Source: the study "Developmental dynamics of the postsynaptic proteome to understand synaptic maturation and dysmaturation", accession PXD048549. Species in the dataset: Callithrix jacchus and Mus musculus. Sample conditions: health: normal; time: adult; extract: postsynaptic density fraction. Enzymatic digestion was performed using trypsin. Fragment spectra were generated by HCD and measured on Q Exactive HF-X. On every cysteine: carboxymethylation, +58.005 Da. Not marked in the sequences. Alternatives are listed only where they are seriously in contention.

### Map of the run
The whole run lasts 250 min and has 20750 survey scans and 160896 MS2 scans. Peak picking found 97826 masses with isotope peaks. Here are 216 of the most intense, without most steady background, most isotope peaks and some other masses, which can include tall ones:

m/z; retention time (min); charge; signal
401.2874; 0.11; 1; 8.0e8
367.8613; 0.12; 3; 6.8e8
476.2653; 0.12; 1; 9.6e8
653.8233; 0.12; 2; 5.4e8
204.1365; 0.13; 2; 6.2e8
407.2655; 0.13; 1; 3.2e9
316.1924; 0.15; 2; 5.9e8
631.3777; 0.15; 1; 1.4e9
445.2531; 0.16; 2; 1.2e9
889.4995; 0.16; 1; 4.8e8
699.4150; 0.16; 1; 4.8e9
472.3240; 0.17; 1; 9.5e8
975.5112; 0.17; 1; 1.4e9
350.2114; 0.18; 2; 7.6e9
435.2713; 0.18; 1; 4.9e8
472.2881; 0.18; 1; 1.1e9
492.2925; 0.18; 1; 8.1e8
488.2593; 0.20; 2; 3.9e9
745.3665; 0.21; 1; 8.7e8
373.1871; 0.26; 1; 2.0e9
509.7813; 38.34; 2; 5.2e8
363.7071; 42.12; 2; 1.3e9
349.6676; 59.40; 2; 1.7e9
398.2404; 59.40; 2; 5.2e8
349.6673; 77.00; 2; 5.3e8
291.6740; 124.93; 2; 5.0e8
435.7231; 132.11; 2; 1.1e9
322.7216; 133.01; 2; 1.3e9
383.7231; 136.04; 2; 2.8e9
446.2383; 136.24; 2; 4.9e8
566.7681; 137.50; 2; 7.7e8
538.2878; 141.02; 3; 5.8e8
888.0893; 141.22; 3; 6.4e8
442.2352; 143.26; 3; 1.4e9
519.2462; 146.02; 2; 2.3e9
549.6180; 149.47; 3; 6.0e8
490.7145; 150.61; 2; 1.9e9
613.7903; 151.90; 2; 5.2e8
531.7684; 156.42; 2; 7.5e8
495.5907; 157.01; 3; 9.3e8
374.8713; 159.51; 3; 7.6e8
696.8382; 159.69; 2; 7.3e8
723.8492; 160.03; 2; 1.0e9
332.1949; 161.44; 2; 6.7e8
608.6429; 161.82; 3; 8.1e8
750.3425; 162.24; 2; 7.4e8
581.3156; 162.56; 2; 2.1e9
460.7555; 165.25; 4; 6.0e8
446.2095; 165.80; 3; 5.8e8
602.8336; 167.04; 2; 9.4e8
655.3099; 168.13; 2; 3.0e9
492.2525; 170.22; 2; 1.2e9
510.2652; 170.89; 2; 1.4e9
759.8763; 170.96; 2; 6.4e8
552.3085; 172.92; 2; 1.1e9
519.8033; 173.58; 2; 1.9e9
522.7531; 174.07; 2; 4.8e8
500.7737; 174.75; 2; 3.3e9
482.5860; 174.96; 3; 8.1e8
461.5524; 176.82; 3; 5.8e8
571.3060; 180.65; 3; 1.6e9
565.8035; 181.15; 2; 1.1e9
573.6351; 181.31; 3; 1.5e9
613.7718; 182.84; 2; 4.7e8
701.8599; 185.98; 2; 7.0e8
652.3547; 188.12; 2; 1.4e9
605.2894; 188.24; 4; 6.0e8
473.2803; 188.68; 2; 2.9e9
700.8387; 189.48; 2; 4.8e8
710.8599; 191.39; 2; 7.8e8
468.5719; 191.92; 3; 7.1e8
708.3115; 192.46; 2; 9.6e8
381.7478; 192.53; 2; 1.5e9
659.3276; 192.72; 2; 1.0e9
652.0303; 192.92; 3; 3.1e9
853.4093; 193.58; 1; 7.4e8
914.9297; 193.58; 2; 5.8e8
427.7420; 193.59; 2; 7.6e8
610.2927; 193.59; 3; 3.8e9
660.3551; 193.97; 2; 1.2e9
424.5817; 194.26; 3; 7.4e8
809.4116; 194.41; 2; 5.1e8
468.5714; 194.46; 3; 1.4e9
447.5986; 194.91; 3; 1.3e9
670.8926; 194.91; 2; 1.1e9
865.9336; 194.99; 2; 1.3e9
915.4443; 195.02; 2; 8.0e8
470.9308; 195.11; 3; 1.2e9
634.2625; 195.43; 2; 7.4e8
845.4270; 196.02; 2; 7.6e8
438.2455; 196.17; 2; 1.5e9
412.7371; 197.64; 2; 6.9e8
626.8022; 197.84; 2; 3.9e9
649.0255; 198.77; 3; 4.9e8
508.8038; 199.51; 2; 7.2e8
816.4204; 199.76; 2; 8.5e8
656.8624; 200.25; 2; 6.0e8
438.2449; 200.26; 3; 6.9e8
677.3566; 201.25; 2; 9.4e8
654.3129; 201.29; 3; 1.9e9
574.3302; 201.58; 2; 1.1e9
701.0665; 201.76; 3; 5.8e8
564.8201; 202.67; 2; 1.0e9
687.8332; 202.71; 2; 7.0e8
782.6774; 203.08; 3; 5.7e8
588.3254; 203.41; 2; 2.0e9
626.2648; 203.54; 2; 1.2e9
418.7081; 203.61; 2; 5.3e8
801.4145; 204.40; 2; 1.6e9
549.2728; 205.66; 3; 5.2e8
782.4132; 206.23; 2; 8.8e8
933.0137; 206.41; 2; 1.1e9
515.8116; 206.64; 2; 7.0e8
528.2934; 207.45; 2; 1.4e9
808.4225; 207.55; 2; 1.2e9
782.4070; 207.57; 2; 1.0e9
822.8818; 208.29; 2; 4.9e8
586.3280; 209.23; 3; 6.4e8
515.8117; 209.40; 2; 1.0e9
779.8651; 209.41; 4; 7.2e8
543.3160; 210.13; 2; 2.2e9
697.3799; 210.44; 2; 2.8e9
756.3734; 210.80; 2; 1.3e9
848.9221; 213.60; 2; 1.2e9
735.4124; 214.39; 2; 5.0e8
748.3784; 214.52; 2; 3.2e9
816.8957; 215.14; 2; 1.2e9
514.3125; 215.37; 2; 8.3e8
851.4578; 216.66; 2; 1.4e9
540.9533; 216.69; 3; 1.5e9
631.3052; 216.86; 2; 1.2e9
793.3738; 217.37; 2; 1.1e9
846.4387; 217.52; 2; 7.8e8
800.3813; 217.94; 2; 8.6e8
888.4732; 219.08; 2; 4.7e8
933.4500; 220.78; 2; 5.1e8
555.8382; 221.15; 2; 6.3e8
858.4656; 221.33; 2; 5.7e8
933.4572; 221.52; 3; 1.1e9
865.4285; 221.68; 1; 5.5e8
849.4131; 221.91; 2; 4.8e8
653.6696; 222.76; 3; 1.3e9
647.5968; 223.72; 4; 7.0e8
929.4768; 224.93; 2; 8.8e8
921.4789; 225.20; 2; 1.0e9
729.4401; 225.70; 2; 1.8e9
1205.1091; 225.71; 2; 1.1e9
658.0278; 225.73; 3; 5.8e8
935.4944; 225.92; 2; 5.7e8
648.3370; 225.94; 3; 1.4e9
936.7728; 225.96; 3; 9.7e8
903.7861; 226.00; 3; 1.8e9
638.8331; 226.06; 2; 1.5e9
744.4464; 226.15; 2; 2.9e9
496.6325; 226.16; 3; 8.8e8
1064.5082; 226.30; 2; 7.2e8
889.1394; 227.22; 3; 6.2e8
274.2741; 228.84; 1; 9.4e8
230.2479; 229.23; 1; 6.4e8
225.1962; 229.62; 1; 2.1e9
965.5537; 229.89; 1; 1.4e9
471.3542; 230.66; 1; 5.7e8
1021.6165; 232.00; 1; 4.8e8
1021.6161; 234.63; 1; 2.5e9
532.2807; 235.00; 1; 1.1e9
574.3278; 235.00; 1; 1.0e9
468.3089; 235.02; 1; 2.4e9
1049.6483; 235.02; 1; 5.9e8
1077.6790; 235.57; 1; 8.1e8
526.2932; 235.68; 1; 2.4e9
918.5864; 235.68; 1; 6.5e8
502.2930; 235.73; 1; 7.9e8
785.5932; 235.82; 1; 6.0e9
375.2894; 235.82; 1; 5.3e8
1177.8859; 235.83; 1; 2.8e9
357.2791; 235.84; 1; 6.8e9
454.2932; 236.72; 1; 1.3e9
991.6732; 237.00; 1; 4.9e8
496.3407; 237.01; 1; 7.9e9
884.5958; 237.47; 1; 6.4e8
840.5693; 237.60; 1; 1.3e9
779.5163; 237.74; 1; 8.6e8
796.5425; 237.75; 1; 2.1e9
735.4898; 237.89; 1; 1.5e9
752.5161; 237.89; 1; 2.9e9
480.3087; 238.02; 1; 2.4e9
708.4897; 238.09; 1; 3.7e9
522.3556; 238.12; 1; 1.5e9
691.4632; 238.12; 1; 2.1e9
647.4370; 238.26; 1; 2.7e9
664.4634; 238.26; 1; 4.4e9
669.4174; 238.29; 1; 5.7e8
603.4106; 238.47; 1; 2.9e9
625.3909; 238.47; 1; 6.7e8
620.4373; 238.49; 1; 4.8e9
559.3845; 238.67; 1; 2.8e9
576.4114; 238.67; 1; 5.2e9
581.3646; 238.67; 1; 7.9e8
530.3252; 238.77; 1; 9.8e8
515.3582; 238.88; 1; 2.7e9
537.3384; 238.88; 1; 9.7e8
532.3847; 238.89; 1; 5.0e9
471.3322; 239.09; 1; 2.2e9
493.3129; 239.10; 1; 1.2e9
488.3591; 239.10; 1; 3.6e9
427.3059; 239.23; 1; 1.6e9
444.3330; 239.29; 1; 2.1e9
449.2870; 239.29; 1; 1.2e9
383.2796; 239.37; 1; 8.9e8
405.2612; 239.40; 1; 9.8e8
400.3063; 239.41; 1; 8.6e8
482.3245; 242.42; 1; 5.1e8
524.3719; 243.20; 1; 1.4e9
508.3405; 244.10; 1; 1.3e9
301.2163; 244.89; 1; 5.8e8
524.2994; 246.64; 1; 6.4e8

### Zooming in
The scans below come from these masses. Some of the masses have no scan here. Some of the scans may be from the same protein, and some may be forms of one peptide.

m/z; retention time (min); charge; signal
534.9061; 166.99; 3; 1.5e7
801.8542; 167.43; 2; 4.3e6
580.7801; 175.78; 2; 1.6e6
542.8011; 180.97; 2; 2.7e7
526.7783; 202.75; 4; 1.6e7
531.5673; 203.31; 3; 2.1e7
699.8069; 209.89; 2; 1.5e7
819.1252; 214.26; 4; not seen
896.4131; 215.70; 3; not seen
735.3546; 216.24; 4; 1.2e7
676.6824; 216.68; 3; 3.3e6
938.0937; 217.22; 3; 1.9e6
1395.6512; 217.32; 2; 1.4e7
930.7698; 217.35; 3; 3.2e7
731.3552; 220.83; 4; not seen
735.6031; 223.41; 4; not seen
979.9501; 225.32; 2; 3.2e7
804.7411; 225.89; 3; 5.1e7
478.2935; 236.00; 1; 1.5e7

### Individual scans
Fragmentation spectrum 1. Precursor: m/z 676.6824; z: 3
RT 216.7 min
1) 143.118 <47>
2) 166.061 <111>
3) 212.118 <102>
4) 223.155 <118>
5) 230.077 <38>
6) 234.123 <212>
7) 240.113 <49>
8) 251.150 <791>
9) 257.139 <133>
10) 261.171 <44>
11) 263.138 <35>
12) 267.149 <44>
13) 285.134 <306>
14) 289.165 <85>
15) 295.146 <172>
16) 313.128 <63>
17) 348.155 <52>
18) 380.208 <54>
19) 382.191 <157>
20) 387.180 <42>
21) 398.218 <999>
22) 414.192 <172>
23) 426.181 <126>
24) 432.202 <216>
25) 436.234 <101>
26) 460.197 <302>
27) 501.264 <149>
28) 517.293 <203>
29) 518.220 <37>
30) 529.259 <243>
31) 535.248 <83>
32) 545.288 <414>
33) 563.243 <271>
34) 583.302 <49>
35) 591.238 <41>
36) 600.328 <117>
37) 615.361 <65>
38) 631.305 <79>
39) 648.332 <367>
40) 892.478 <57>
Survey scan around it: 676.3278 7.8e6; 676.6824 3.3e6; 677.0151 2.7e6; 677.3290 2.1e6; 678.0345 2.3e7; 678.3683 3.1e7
Ions assigned: a2 143.118
What it could be:
1. GIIEVENLNHCEFALLR - about even
Protein: Neuronal-specific septin-3 (SEPTIN3, A0A2R8P316), if the peptide is right

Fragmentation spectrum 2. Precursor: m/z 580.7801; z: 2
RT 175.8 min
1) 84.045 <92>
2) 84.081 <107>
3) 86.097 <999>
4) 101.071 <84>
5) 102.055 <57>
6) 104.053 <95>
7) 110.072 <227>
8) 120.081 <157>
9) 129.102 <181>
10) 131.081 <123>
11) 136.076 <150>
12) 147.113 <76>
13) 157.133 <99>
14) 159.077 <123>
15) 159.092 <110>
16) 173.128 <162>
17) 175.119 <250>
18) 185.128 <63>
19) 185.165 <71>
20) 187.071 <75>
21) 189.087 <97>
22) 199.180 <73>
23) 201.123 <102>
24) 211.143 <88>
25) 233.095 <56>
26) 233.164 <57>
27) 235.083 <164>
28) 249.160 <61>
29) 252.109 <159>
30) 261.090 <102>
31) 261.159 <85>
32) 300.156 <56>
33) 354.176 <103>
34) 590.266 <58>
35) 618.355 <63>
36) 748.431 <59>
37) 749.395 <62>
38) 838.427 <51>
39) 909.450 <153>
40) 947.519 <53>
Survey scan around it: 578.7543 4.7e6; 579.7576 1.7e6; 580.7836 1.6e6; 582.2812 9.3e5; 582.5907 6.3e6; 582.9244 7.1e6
Ions assigned: imm(E-18) 84.045; imm(L/I) 86.097; imm(E) 102.055; imm(H) 110.072; imm(F) 120.081; internal AL-28 157.133; y1 175.119; internal AL 185.128; b2-17 235.083; b2 252.109; y6 748.431; y7 909.450
What it could be:
1. NHCEFALLR - about even
Protein: Neuronal-specific septin-3 (SEPTIN3, A0A2R8P316), if the peptide is right

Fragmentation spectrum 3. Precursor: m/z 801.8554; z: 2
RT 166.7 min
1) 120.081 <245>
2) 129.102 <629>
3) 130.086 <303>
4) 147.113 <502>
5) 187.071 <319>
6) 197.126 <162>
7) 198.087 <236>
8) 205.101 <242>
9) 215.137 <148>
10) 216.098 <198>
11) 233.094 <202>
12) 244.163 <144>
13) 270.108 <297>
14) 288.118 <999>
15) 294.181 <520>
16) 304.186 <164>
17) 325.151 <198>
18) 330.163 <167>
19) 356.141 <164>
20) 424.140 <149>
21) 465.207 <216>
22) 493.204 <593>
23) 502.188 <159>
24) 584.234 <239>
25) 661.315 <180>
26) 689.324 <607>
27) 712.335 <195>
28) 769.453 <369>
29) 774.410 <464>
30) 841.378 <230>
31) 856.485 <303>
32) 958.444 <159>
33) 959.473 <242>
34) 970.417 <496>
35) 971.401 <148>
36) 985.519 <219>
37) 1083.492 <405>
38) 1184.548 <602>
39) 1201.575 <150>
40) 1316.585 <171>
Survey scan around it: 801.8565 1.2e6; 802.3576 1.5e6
Ions assigned: imm(F) 120.081; y1-18 129.102; y1-17 130.086; y1 147.113; b2 187.071; internal TL-18 197.126; internal TM-28 205.101; internal TL 215.137; internal TM 233.094; b3-18 270.108; b3 288.118; y2 294.181; y4 584.234; y5 712.335; y6 841.378; y7 970.417; y8 1083.492; y9 1184.548
What it could be:
1. ADTMTLEEKCEFK - almost certain
Protein: Neuronal-specific septin-3 (SEPTIN3, A0A2R8P316)

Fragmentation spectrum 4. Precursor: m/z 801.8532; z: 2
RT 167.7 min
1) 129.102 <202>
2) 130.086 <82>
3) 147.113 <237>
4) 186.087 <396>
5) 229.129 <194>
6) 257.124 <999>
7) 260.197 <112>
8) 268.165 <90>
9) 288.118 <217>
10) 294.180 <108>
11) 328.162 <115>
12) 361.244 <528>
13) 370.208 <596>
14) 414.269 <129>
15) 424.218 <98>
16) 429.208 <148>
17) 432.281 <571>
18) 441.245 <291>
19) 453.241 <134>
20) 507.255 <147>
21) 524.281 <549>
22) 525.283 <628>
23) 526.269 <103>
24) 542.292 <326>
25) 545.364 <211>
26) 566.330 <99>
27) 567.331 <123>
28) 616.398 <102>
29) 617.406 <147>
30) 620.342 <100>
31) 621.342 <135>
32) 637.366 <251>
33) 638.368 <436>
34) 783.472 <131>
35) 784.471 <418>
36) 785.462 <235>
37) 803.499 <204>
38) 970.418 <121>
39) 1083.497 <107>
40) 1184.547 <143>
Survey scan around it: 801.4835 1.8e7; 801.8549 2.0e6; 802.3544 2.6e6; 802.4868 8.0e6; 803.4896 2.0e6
Same precursor as scan 3. Recurring here: scan 3's b3, y1, y2, y7, y8 and y9.
Ions assigned: y1-18 129.102; y1-17 130.086; y1 147.113; b3 288.118; y2 294.180; y7 970.418; y8 1083.497; y9 1184.547
What it could be:
1. ADTMTLEEKCEFK - highly likely
Protein: Neuronal-specific septin-3 (SEPTIN3, A0A2R8P316)

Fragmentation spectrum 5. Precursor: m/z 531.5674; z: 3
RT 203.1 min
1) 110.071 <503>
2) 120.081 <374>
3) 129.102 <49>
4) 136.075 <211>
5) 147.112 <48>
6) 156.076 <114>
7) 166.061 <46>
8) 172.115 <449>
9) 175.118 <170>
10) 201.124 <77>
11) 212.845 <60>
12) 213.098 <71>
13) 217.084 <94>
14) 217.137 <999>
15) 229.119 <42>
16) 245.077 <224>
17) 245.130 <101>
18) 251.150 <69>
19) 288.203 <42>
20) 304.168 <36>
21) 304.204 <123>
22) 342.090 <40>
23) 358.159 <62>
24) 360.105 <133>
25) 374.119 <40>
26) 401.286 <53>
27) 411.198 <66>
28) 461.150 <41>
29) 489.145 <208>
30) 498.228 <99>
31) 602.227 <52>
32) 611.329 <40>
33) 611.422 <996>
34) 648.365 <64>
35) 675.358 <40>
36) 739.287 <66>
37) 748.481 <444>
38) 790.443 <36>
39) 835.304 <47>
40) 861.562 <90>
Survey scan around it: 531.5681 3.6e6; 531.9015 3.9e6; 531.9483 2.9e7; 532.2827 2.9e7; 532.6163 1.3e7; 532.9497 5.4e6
Ions assigned: imm(H) 110.071; imm(F) 120.081; imm(Y) 136.075; y1 156.076; y2 213.098; y4 411.198; y5 498.228; b6 835.304
What it could be:
1. VHCCLYFISPTGH - about even
Protein: Neuronal-specific septin-3 (SEPTIN3, A0A2R8P316), if the peptide is right

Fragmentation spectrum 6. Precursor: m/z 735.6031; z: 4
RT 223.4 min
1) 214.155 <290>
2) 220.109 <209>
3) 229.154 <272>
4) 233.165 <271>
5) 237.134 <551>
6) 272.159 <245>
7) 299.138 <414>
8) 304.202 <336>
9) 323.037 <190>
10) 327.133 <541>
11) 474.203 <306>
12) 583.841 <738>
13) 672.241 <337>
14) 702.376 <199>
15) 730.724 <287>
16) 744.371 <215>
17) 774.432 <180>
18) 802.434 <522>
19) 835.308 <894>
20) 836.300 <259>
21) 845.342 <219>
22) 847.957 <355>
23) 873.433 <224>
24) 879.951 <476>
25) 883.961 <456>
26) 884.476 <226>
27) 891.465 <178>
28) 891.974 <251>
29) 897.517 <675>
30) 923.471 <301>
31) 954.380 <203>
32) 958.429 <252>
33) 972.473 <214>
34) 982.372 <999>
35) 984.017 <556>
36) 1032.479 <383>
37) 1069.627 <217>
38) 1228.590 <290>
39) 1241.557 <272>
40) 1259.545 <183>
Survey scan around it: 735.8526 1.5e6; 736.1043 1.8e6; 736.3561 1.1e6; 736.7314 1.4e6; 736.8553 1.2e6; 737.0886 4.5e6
Ions assigned: b2 237.134; b5 672.241; b6 835.308; a7 954.380; b7 982.372
What it could be:
1. VHCCLYFISPTGHSLRPLDLEFM[Oxidation]K with an M+1 precursor - about even
Protein: Neuronal-specific septin-3 (SEPTIN3, A0A2R8P316), if the peptide is right

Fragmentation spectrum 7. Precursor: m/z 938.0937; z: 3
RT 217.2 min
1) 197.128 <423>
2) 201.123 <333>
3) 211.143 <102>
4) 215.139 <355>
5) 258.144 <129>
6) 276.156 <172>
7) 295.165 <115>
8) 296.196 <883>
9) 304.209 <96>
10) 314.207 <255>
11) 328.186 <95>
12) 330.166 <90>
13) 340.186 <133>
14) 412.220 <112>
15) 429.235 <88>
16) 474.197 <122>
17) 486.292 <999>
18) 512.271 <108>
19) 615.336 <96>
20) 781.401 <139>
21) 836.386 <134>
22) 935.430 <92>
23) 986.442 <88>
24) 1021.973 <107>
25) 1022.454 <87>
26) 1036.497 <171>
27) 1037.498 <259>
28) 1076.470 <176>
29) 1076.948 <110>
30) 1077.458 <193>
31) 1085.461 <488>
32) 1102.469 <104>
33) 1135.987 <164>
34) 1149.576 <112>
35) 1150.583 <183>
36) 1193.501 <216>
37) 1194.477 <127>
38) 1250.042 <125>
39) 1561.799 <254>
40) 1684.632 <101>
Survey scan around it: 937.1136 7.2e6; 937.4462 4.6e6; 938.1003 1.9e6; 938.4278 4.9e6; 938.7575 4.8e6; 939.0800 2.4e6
Ions assigned: b2-18 197.128; internal TV 201.123; internal PI 211.143; b2 215.139; y2-18 258.144; y2 276.156; b3-18 296.196; b3 314.207; internal VID 328.186; internal IDT 330.166; internal EPI 340.186; internal TVID 429.235; y4 486.292; y5 615.336; y8 1076.470; y18-17(2+) 1076.948; y18-17(2+) isotope 1077.458; y18(2+) 1085.461; y19(2+) 1135.987; y20(2+) 1193.501; y21(2+) 1250.042
What it could be:
1. LTVIDTPGFGDQINNENCWEPIEK with a sodium ion in place of a proton (+21.982 Da); the site is not settled - about even
Protein: Neuronal-specific septin-3 (SEPTIN3, A0A2R8P316), if the peptide is right

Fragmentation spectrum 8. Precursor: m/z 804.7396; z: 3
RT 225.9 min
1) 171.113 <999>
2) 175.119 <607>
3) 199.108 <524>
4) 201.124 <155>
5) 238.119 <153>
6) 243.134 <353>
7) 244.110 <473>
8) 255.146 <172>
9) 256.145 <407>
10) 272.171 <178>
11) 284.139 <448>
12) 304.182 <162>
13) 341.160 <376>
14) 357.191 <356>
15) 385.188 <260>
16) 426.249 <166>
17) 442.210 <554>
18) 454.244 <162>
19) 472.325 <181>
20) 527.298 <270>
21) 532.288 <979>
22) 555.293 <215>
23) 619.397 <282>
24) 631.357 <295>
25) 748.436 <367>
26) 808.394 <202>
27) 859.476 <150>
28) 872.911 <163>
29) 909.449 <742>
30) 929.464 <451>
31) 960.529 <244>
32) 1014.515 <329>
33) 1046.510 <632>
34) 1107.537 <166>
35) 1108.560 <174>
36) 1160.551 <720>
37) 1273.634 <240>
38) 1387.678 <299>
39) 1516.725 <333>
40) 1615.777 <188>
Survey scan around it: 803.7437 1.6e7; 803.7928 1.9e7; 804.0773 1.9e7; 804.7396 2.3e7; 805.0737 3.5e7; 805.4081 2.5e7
Ions assigned: a2 171.113; y1 175.119; b2 199.108; internal IE 243.134; internal WG 244.110; internal PW-28 256.145; internal PW 284.139; internal PWG 341.160; a3 357.191; b3 385.188; b4 442.210; internal PWGI 454.244; y4 472.325; a5 527.298; b5 555.293; y5 619.397; y6 748.436; y13(2+) 808.394; y14(2+) 872.911; y7 909.449; y15(2+) 929.464; y17(2+) 1014.515; y8 1046.510; y9 1160.551; y10 1273.634; y11 1387.678; y12 1516.725; y13 1615.777
What it could be:
1. TPWGIIEVENLNHCEFALLR - almost certain
Protein: Neuronal-specific septin-3 (SEPTIN3, A0A2R8P316)

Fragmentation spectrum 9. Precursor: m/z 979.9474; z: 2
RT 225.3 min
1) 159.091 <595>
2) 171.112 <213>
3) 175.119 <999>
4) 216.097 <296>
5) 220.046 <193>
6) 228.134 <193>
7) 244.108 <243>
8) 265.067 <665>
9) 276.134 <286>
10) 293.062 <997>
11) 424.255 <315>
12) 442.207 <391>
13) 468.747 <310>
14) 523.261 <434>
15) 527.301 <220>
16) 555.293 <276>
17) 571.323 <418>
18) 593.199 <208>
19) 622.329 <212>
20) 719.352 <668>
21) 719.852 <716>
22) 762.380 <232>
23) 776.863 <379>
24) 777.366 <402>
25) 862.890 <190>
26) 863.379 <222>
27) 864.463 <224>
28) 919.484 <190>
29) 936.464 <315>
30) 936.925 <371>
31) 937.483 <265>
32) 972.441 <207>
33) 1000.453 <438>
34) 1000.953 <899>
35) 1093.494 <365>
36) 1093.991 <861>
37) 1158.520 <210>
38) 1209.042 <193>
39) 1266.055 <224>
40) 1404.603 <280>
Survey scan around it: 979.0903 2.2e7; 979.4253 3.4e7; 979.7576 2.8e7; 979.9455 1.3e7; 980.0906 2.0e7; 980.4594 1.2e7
Compared with scan 8, this peptide measures about 453.32 Da lighter. Recurring here: that scan's b4 and b5. Moved by the same mass: scan 8's y8 to 593.199 (y4 here).
Ions assigned: imm(W) 159.091; a2 171.112; b4 442.207; a5 527.301; b5 555.293; y4 593.199; y11 1404.603
What it could be:
1. TPWGIIEVENLNHCEF - about even
Protein: Neuronal-specific septin-3 (SEPTIN3, A0A2R8P316), if the peptide is right

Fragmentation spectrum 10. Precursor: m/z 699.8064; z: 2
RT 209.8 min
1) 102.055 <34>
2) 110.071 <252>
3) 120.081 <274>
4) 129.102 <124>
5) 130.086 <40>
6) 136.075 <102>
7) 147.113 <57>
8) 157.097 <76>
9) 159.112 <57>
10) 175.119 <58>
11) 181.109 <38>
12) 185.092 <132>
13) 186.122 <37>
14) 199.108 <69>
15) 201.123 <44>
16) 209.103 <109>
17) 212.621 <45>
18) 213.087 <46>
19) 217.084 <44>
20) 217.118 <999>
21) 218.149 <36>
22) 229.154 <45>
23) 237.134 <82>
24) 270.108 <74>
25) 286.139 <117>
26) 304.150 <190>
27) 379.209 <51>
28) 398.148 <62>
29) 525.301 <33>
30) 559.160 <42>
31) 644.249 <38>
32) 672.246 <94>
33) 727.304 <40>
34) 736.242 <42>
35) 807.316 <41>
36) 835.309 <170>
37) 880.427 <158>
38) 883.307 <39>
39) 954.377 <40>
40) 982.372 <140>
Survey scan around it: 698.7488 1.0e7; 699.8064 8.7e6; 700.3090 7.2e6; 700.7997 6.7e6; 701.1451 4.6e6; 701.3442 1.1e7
Ions assigned: y1-18 102.055; imm(H) 110.071; imm(F) 120.081; imm(Y) 136.075; internal SP-28 157.097; internal SP 185.092; y2-18 199.108; internal IS 201.123; y2 217.118; b2 237.134; y3-18 286.139; y3 304.150; b3 398.148; b4 559.160; a5 644.249; b5 672.246; a6 807.316; b6 835.309; a7 954.377; b7 982.372
What it could be:
1. VHCCLYFISPT - almost certain
Protein: Neuronal-specific septin-3 (SEPTIN3, A0A2R8P316)

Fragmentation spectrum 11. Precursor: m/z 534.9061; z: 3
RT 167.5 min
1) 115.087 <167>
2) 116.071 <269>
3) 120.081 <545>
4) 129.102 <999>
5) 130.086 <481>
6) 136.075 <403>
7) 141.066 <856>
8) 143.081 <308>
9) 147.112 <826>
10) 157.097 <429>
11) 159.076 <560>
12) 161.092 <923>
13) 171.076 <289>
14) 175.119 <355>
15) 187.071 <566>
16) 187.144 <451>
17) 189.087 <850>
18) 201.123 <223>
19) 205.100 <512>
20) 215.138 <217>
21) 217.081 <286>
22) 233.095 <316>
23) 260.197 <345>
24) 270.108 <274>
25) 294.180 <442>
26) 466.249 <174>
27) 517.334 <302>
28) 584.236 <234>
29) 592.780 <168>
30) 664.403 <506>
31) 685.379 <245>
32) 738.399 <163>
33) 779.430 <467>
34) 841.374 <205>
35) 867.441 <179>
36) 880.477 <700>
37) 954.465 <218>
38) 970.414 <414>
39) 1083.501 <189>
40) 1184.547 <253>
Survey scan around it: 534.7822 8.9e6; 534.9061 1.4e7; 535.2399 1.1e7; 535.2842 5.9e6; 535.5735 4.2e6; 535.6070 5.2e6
The same neutral mass as scan 3, at another charge. Shared peaks include that scan's b2, y1, y2, y4, y6, y7, y8 and y9.
Ions assigned: imm(F) 120.081; y1-18 129.102; y1-17 130.086; y1 147.112; a2 159.076; b2 187.071; b3-18 270.108; y2 294.180; y4 584.236; y9(2+) 592.780; y6 841.374; y7 970.414; y8 1083.501; y9 1184.547
What it could be:
1. ADTMTLEEKCEFK - almost certain
Protein: Neuronal-specific septin-3 (SEPTIN3, A0A2R8P316)

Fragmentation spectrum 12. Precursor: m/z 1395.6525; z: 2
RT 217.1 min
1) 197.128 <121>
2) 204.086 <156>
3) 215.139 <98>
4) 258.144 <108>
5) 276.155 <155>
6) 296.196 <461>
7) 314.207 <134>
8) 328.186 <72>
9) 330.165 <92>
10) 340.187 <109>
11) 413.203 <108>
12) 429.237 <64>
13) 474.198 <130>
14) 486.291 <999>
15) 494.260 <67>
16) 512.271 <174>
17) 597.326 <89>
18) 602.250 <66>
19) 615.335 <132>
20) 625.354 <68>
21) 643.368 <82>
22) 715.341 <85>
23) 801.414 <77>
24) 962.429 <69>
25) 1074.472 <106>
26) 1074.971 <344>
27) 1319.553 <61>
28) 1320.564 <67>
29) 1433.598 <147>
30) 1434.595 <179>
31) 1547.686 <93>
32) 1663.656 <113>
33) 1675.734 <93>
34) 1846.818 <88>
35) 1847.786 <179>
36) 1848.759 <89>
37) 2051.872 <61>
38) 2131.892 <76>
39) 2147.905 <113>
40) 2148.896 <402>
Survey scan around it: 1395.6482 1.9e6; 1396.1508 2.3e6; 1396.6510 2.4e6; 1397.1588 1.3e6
Ions assigned: b2-18 197.128; b2 215.139; y2-18 258.144; y2 276.155; b3-18 296.196; b3 314.207; internal VID 328.186; internal IDT 330.165; internal EPI 340.187; internal TVID 429.237; internal PGFGD 474.198; y4 486.291; y5-18 597.326; y5 615.335; b6-18 625.354; b6 643.368; y6 801.414; y7 962.429; y18(2+) 1074.472; y10 1319.553; y10 isotope 1320.564; y11 1433.598; y11 isotope 1434.595
What it could be:
1. LTVIDTPGFGDQINNENCWEPIEK - highly likely
Protein: Neuronal-specific septin-3 (SEPTIN3, A0A2R8P316)

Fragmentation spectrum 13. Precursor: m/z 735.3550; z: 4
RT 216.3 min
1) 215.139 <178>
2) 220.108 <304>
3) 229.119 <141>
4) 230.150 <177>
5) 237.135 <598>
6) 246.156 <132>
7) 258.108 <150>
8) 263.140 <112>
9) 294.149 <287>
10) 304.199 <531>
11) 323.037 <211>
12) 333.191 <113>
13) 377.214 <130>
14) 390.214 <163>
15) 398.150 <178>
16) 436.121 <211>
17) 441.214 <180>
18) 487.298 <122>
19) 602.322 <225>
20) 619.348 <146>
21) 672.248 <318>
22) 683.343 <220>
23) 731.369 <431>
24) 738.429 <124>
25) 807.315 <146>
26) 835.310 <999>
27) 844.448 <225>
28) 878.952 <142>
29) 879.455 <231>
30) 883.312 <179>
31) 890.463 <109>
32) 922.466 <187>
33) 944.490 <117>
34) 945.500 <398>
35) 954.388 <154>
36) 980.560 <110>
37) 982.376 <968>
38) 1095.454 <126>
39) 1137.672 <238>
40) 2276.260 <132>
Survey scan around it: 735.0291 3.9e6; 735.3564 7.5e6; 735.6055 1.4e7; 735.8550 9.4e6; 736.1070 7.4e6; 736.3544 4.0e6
Relative to scan 10, this peptide measures about 1539.79 Da heavier. The peaks in common include that scan's b2, b3, b5, b6 and b7.
Ions assigned: internal LD 229.119; y2-64 230.150; b2 237.135; y2 294.149; internal CC 323.037; b3 398.150; internal CCL 436.121; y3 441.214; y5-64 619.348; b5 672.248; y5 683.343; a6 807.315; b6 835.310; y15(2+) 878.952; y15(2+) isotope 879.455; y16(2+) 922.466; a7 954.388; b7 982.376; b8 1095.454
What it could be:
1. VHCCLYFISPTGHSLRPLDLEFM[Oxidation]K - highly likely
Protein: Neuronal-specific septin-3 (SEPTIN3, A0A2R8P316)

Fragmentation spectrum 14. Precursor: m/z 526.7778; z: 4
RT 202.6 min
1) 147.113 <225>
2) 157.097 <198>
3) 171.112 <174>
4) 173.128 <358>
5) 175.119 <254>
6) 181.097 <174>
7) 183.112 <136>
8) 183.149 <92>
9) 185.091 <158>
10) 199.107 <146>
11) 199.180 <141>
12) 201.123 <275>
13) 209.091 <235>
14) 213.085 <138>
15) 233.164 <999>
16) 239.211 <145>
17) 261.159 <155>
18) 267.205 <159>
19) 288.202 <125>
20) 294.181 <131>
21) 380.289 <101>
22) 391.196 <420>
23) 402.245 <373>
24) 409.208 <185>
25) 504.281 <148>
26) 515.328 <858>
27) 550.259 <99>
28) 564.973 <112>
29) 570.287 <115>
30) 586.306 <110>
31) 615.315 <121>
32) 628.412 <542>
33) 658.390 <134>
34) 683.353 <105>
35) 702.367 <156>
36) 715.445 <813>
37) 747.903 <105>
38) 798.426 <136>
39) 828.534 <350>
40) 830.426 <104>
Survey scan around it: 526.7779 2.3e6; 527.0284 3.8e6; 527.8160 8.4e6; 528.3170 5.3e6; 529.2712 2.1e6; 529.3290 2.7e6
Ions assigned: y1 175.119; y2 288.202; y4 402.245; y5 515.328; y6 628.412; y7 715.445
What it could be:
1. QGRSCGVLGSEKESLIGGIR - highly likely

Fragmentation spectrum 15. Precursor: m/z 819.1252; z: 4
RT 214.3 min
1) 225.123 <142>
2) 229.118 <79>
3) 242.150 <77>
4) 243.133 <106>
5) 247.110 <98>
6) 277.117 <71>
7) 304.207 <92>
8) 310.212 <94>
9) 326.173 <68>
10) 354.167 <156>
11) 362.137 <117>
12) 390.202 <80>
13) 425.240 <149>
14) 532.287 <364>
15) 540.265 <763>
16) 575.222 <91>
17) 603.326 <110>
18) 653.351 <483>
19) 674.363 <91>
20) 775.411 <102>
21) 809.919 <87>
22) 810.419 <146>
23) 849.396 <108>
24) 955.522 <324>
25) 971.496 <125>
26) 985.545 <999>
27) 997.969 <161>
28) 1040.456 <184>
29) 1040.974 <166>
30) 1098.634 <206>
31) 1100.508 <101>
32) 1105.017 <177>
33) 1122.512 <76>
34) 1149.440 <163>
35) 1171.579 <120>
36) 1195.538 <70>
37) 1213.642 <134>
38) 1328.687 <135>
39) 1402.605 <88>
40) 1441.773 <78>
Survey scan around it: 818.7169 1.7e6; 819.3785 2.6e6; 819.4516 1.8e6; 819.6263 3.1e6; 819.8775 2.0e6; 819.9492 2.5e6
Ions assigned: b2-18 225.123; b2 243.133; b3-18 354.167; y7 849.396; y17(2+) 1040.456; y19(2+) 1195.538
What it could be:
1. ELEVNGIEFYPQKEFDEDLEDKTENDK - about even
Protein: Neuronal-specific septin-3 (SEPTIN3, A0A2R8P316), if the peptide is right

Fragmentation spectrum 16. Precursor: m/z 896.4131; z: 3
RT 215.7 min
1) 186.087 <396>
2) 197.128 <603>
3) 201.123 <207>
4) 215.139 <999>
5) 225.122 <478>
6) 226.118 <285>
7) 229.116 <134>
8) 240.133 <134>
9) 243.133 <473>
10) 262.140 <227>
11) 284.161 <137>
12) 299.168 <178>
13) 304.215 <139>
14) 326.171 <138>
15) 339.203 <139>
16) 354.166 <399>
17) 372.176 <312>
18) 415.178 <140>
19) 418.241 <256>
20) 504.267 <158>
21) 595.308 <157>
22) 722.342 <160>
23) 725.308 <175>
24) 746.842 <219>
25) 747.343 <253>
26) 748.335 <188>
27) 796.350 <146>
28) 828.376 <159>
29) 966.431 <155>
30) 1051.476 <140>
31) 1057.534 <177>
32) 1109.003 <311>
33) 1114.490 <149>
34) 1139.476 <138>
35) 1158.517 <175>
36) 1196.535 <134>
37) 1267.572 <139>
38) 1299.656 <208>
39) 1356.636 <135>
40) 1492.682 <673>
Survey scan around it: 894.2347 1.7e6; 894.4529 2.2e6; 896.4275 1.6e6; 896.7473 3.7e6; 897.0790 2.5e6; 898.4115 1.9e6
Ions assigned: internal EV-28 201.123; a2 215.139; b2-18 225.122; internal PQ 226.118; internal EV 229.116; b2 243.133; y2 262.140; b3-18 354.166; b3 372.176; y4 504.267; y12(2+) 746.842; y12(2+) isotope 747.343; y6 748.335; y13(2+) 828.376; y15(2+) 966.431; y17(2+) 1051.476; y18(2+) 1109.003; y9 1139.476; y10 1267.572; y12 1492.682
What it could be:
1. ELEVN[Deamidated]GIEFYPQKEFDEDLEDK - almost certain
Protein: Neuronal-specific septin-3 (SEPTIN3, A0A2R8P316)

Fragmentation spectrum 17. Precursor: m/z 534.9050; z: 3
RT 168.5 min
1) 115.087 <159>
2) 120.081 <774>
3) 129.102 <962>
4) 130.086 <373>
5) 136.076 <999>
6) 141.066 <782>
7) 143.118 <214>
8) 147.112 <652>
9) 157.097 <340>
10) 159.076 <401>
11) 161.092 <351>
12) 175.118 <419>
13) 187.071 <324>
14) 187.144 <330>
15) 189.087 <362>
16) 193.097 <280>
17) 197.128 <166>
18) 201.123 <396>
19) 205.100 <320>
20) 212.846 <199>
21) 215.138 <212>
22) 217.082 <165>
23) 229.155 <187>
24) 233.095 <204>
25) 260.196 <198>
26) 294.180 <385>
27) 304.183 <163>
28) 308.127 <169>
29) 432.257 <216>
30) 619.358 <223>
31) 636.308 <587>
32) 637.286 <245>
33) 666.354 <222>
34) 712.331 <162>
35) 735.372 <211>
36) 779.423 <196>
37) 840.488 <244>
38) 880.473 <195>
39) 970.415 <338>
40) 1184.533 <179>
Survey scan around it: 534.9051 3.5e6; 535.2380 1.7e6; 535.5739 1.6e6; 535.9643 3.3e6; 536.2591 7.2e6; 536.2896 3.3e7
The same neutral mass as scan 4, at another charge. Shared peaks include that scan's y1, y2 and y7.
Ions assigned: imm(F) 120.081; y1-18 129.102; y1-17 130.086; y1 147.112; a2 159.076; b2 187.071; y2 294.180; y5 712.331; y7 970.415
What it could be:
1. ADTMTLEEKCEFK - almost certain
Protein: Neuronal-specific septin-3 (SEPTIN3, A0A2R8P316)

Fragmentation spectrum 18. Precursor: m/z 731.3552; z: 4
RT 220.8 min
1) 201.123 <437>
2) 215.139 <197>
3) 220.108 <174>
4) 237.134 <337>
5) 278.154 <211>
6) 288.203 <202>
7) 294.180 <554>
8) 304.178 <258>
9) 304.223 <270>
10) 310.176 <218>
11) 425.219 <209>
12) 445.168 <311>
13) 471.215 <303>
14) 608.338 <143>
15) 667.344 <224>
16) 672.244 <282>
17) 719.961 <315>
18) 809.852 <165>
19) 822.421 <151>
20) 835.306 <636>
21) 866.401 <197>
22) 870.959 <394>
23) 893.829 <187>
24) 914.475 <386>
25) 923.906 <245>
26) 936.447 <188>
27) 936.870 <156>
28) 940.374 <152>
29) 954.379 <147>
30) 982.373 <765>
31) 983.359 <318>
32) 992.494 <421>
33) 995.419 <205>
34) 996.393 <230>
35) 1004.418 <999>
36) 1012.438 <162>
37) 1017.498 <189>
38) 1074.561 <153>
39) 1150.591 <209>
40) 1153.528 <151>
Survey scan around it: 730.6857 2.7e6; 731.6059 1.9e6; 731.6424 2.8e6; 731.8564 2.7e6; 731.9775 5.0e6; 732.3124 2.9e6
Relative to scan 13, the neutral mass is about 16.00 Da lighter. Shared peaks include that scan's b2, b5, b6 and b7. Shifted by that mass, divided by the ion's charge: scan 13's y2 to 278.154, y3 to 425.219, y5 to 667.344, y15(2+) to 870.959, y16(2+) to 914.475.
Ions assigned: b2 237.134; y2 278.154; y3 425.219; y5 667.344; b5 672.244; y14(2+) 822.421; b6 835.306; y15(2+) 870.959; y16(2+) 914.475; a7 954.379; b7 982.373; y8 992.494
What it could be:
1. VHCCLYFISPTGHSLRPLDLEFMK - highly likely
Protein: Neuronal-specific septin-3 (SEPTIN3, A0A2R8P316)

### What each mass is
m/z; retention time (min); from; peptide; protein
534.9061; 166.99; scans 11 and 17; ADTMTLEEKCEFK; SEPTIN3
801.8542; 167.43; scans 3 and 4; ADTMTLEEKCEFK; SEPTIN3
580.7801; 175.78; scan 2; NHCEFALLR (uncertain); SEPTIN3, if the peptide is right
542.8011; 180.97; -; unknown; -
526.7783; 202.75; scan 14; QGRSCGVLGSEKESLIGGIR; -
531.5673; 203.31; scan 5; VHCCLYFISPTGH (uncertain); SEPTIN3, if the peptide is right
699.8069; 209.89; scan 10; VHCCLYFISPT; SEPTIN3
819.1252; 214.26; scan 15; ELEVNGIEFYPQKEFDEDLEDKTENDK (uncertain); SEPTIN3, if the peptide is right
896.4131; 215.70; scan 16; ELEVN[Deamidated]GIEFYPQKEFDEDLEDK; SEPTIN3
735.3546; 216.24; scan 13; VHCCLYFISPTGHSLRPLDLEFM[Oxidation]K; SEPTIN3
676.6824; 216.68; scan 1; GIIEVENLNHCEFALLR (only a guess); SEPTIN3, if the peptide is right
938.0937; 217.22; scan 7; LTVIDTPGFGDQINNENCWEPIEK + a sodium ion in place of a proton (+21.982 Da) (site open) (only a guess); SEPTIN3, if the peptide is right
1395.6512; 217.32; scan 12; LTVIDTPGFGDQINNENCWEPIEK; SEPTIN3
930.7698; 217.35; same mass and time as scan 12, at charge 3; LTVIDTPGFGDQINNENCWEPIEK; SEPTIN3
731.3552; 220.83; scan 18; VHCCLYFISPTGHSLRPLDLEFMK; SEPTIN3
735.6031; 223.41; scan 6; VHCCLYFISPTGHSLRPLDLEFM[Oxidation]K with an M+1 precursor (uncertain); SEPTIN3, if the peptide is right
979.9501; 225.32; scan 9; TPWGIIEVENLNHCEF (uncertain); SEPTIN3, if the peptide is right
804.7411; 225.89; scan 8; TPWGIIEVENLNHCEFALLR; SEPTIN3
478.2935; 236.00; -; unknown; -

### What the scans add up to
- Scans 3, 4, 8, 10, 11, 12, 13, 16, 17 and 18: 6 peptides of Neuronal-specific septin-3 (SEPTIN3, A0A2R8P316). These scans cover residues 612-635, 662-685, 700-712, 718-739 and 773-792 of its 849 residues. Scans 1, 2, 5, 6, 7, 9 and 15 may belong here too.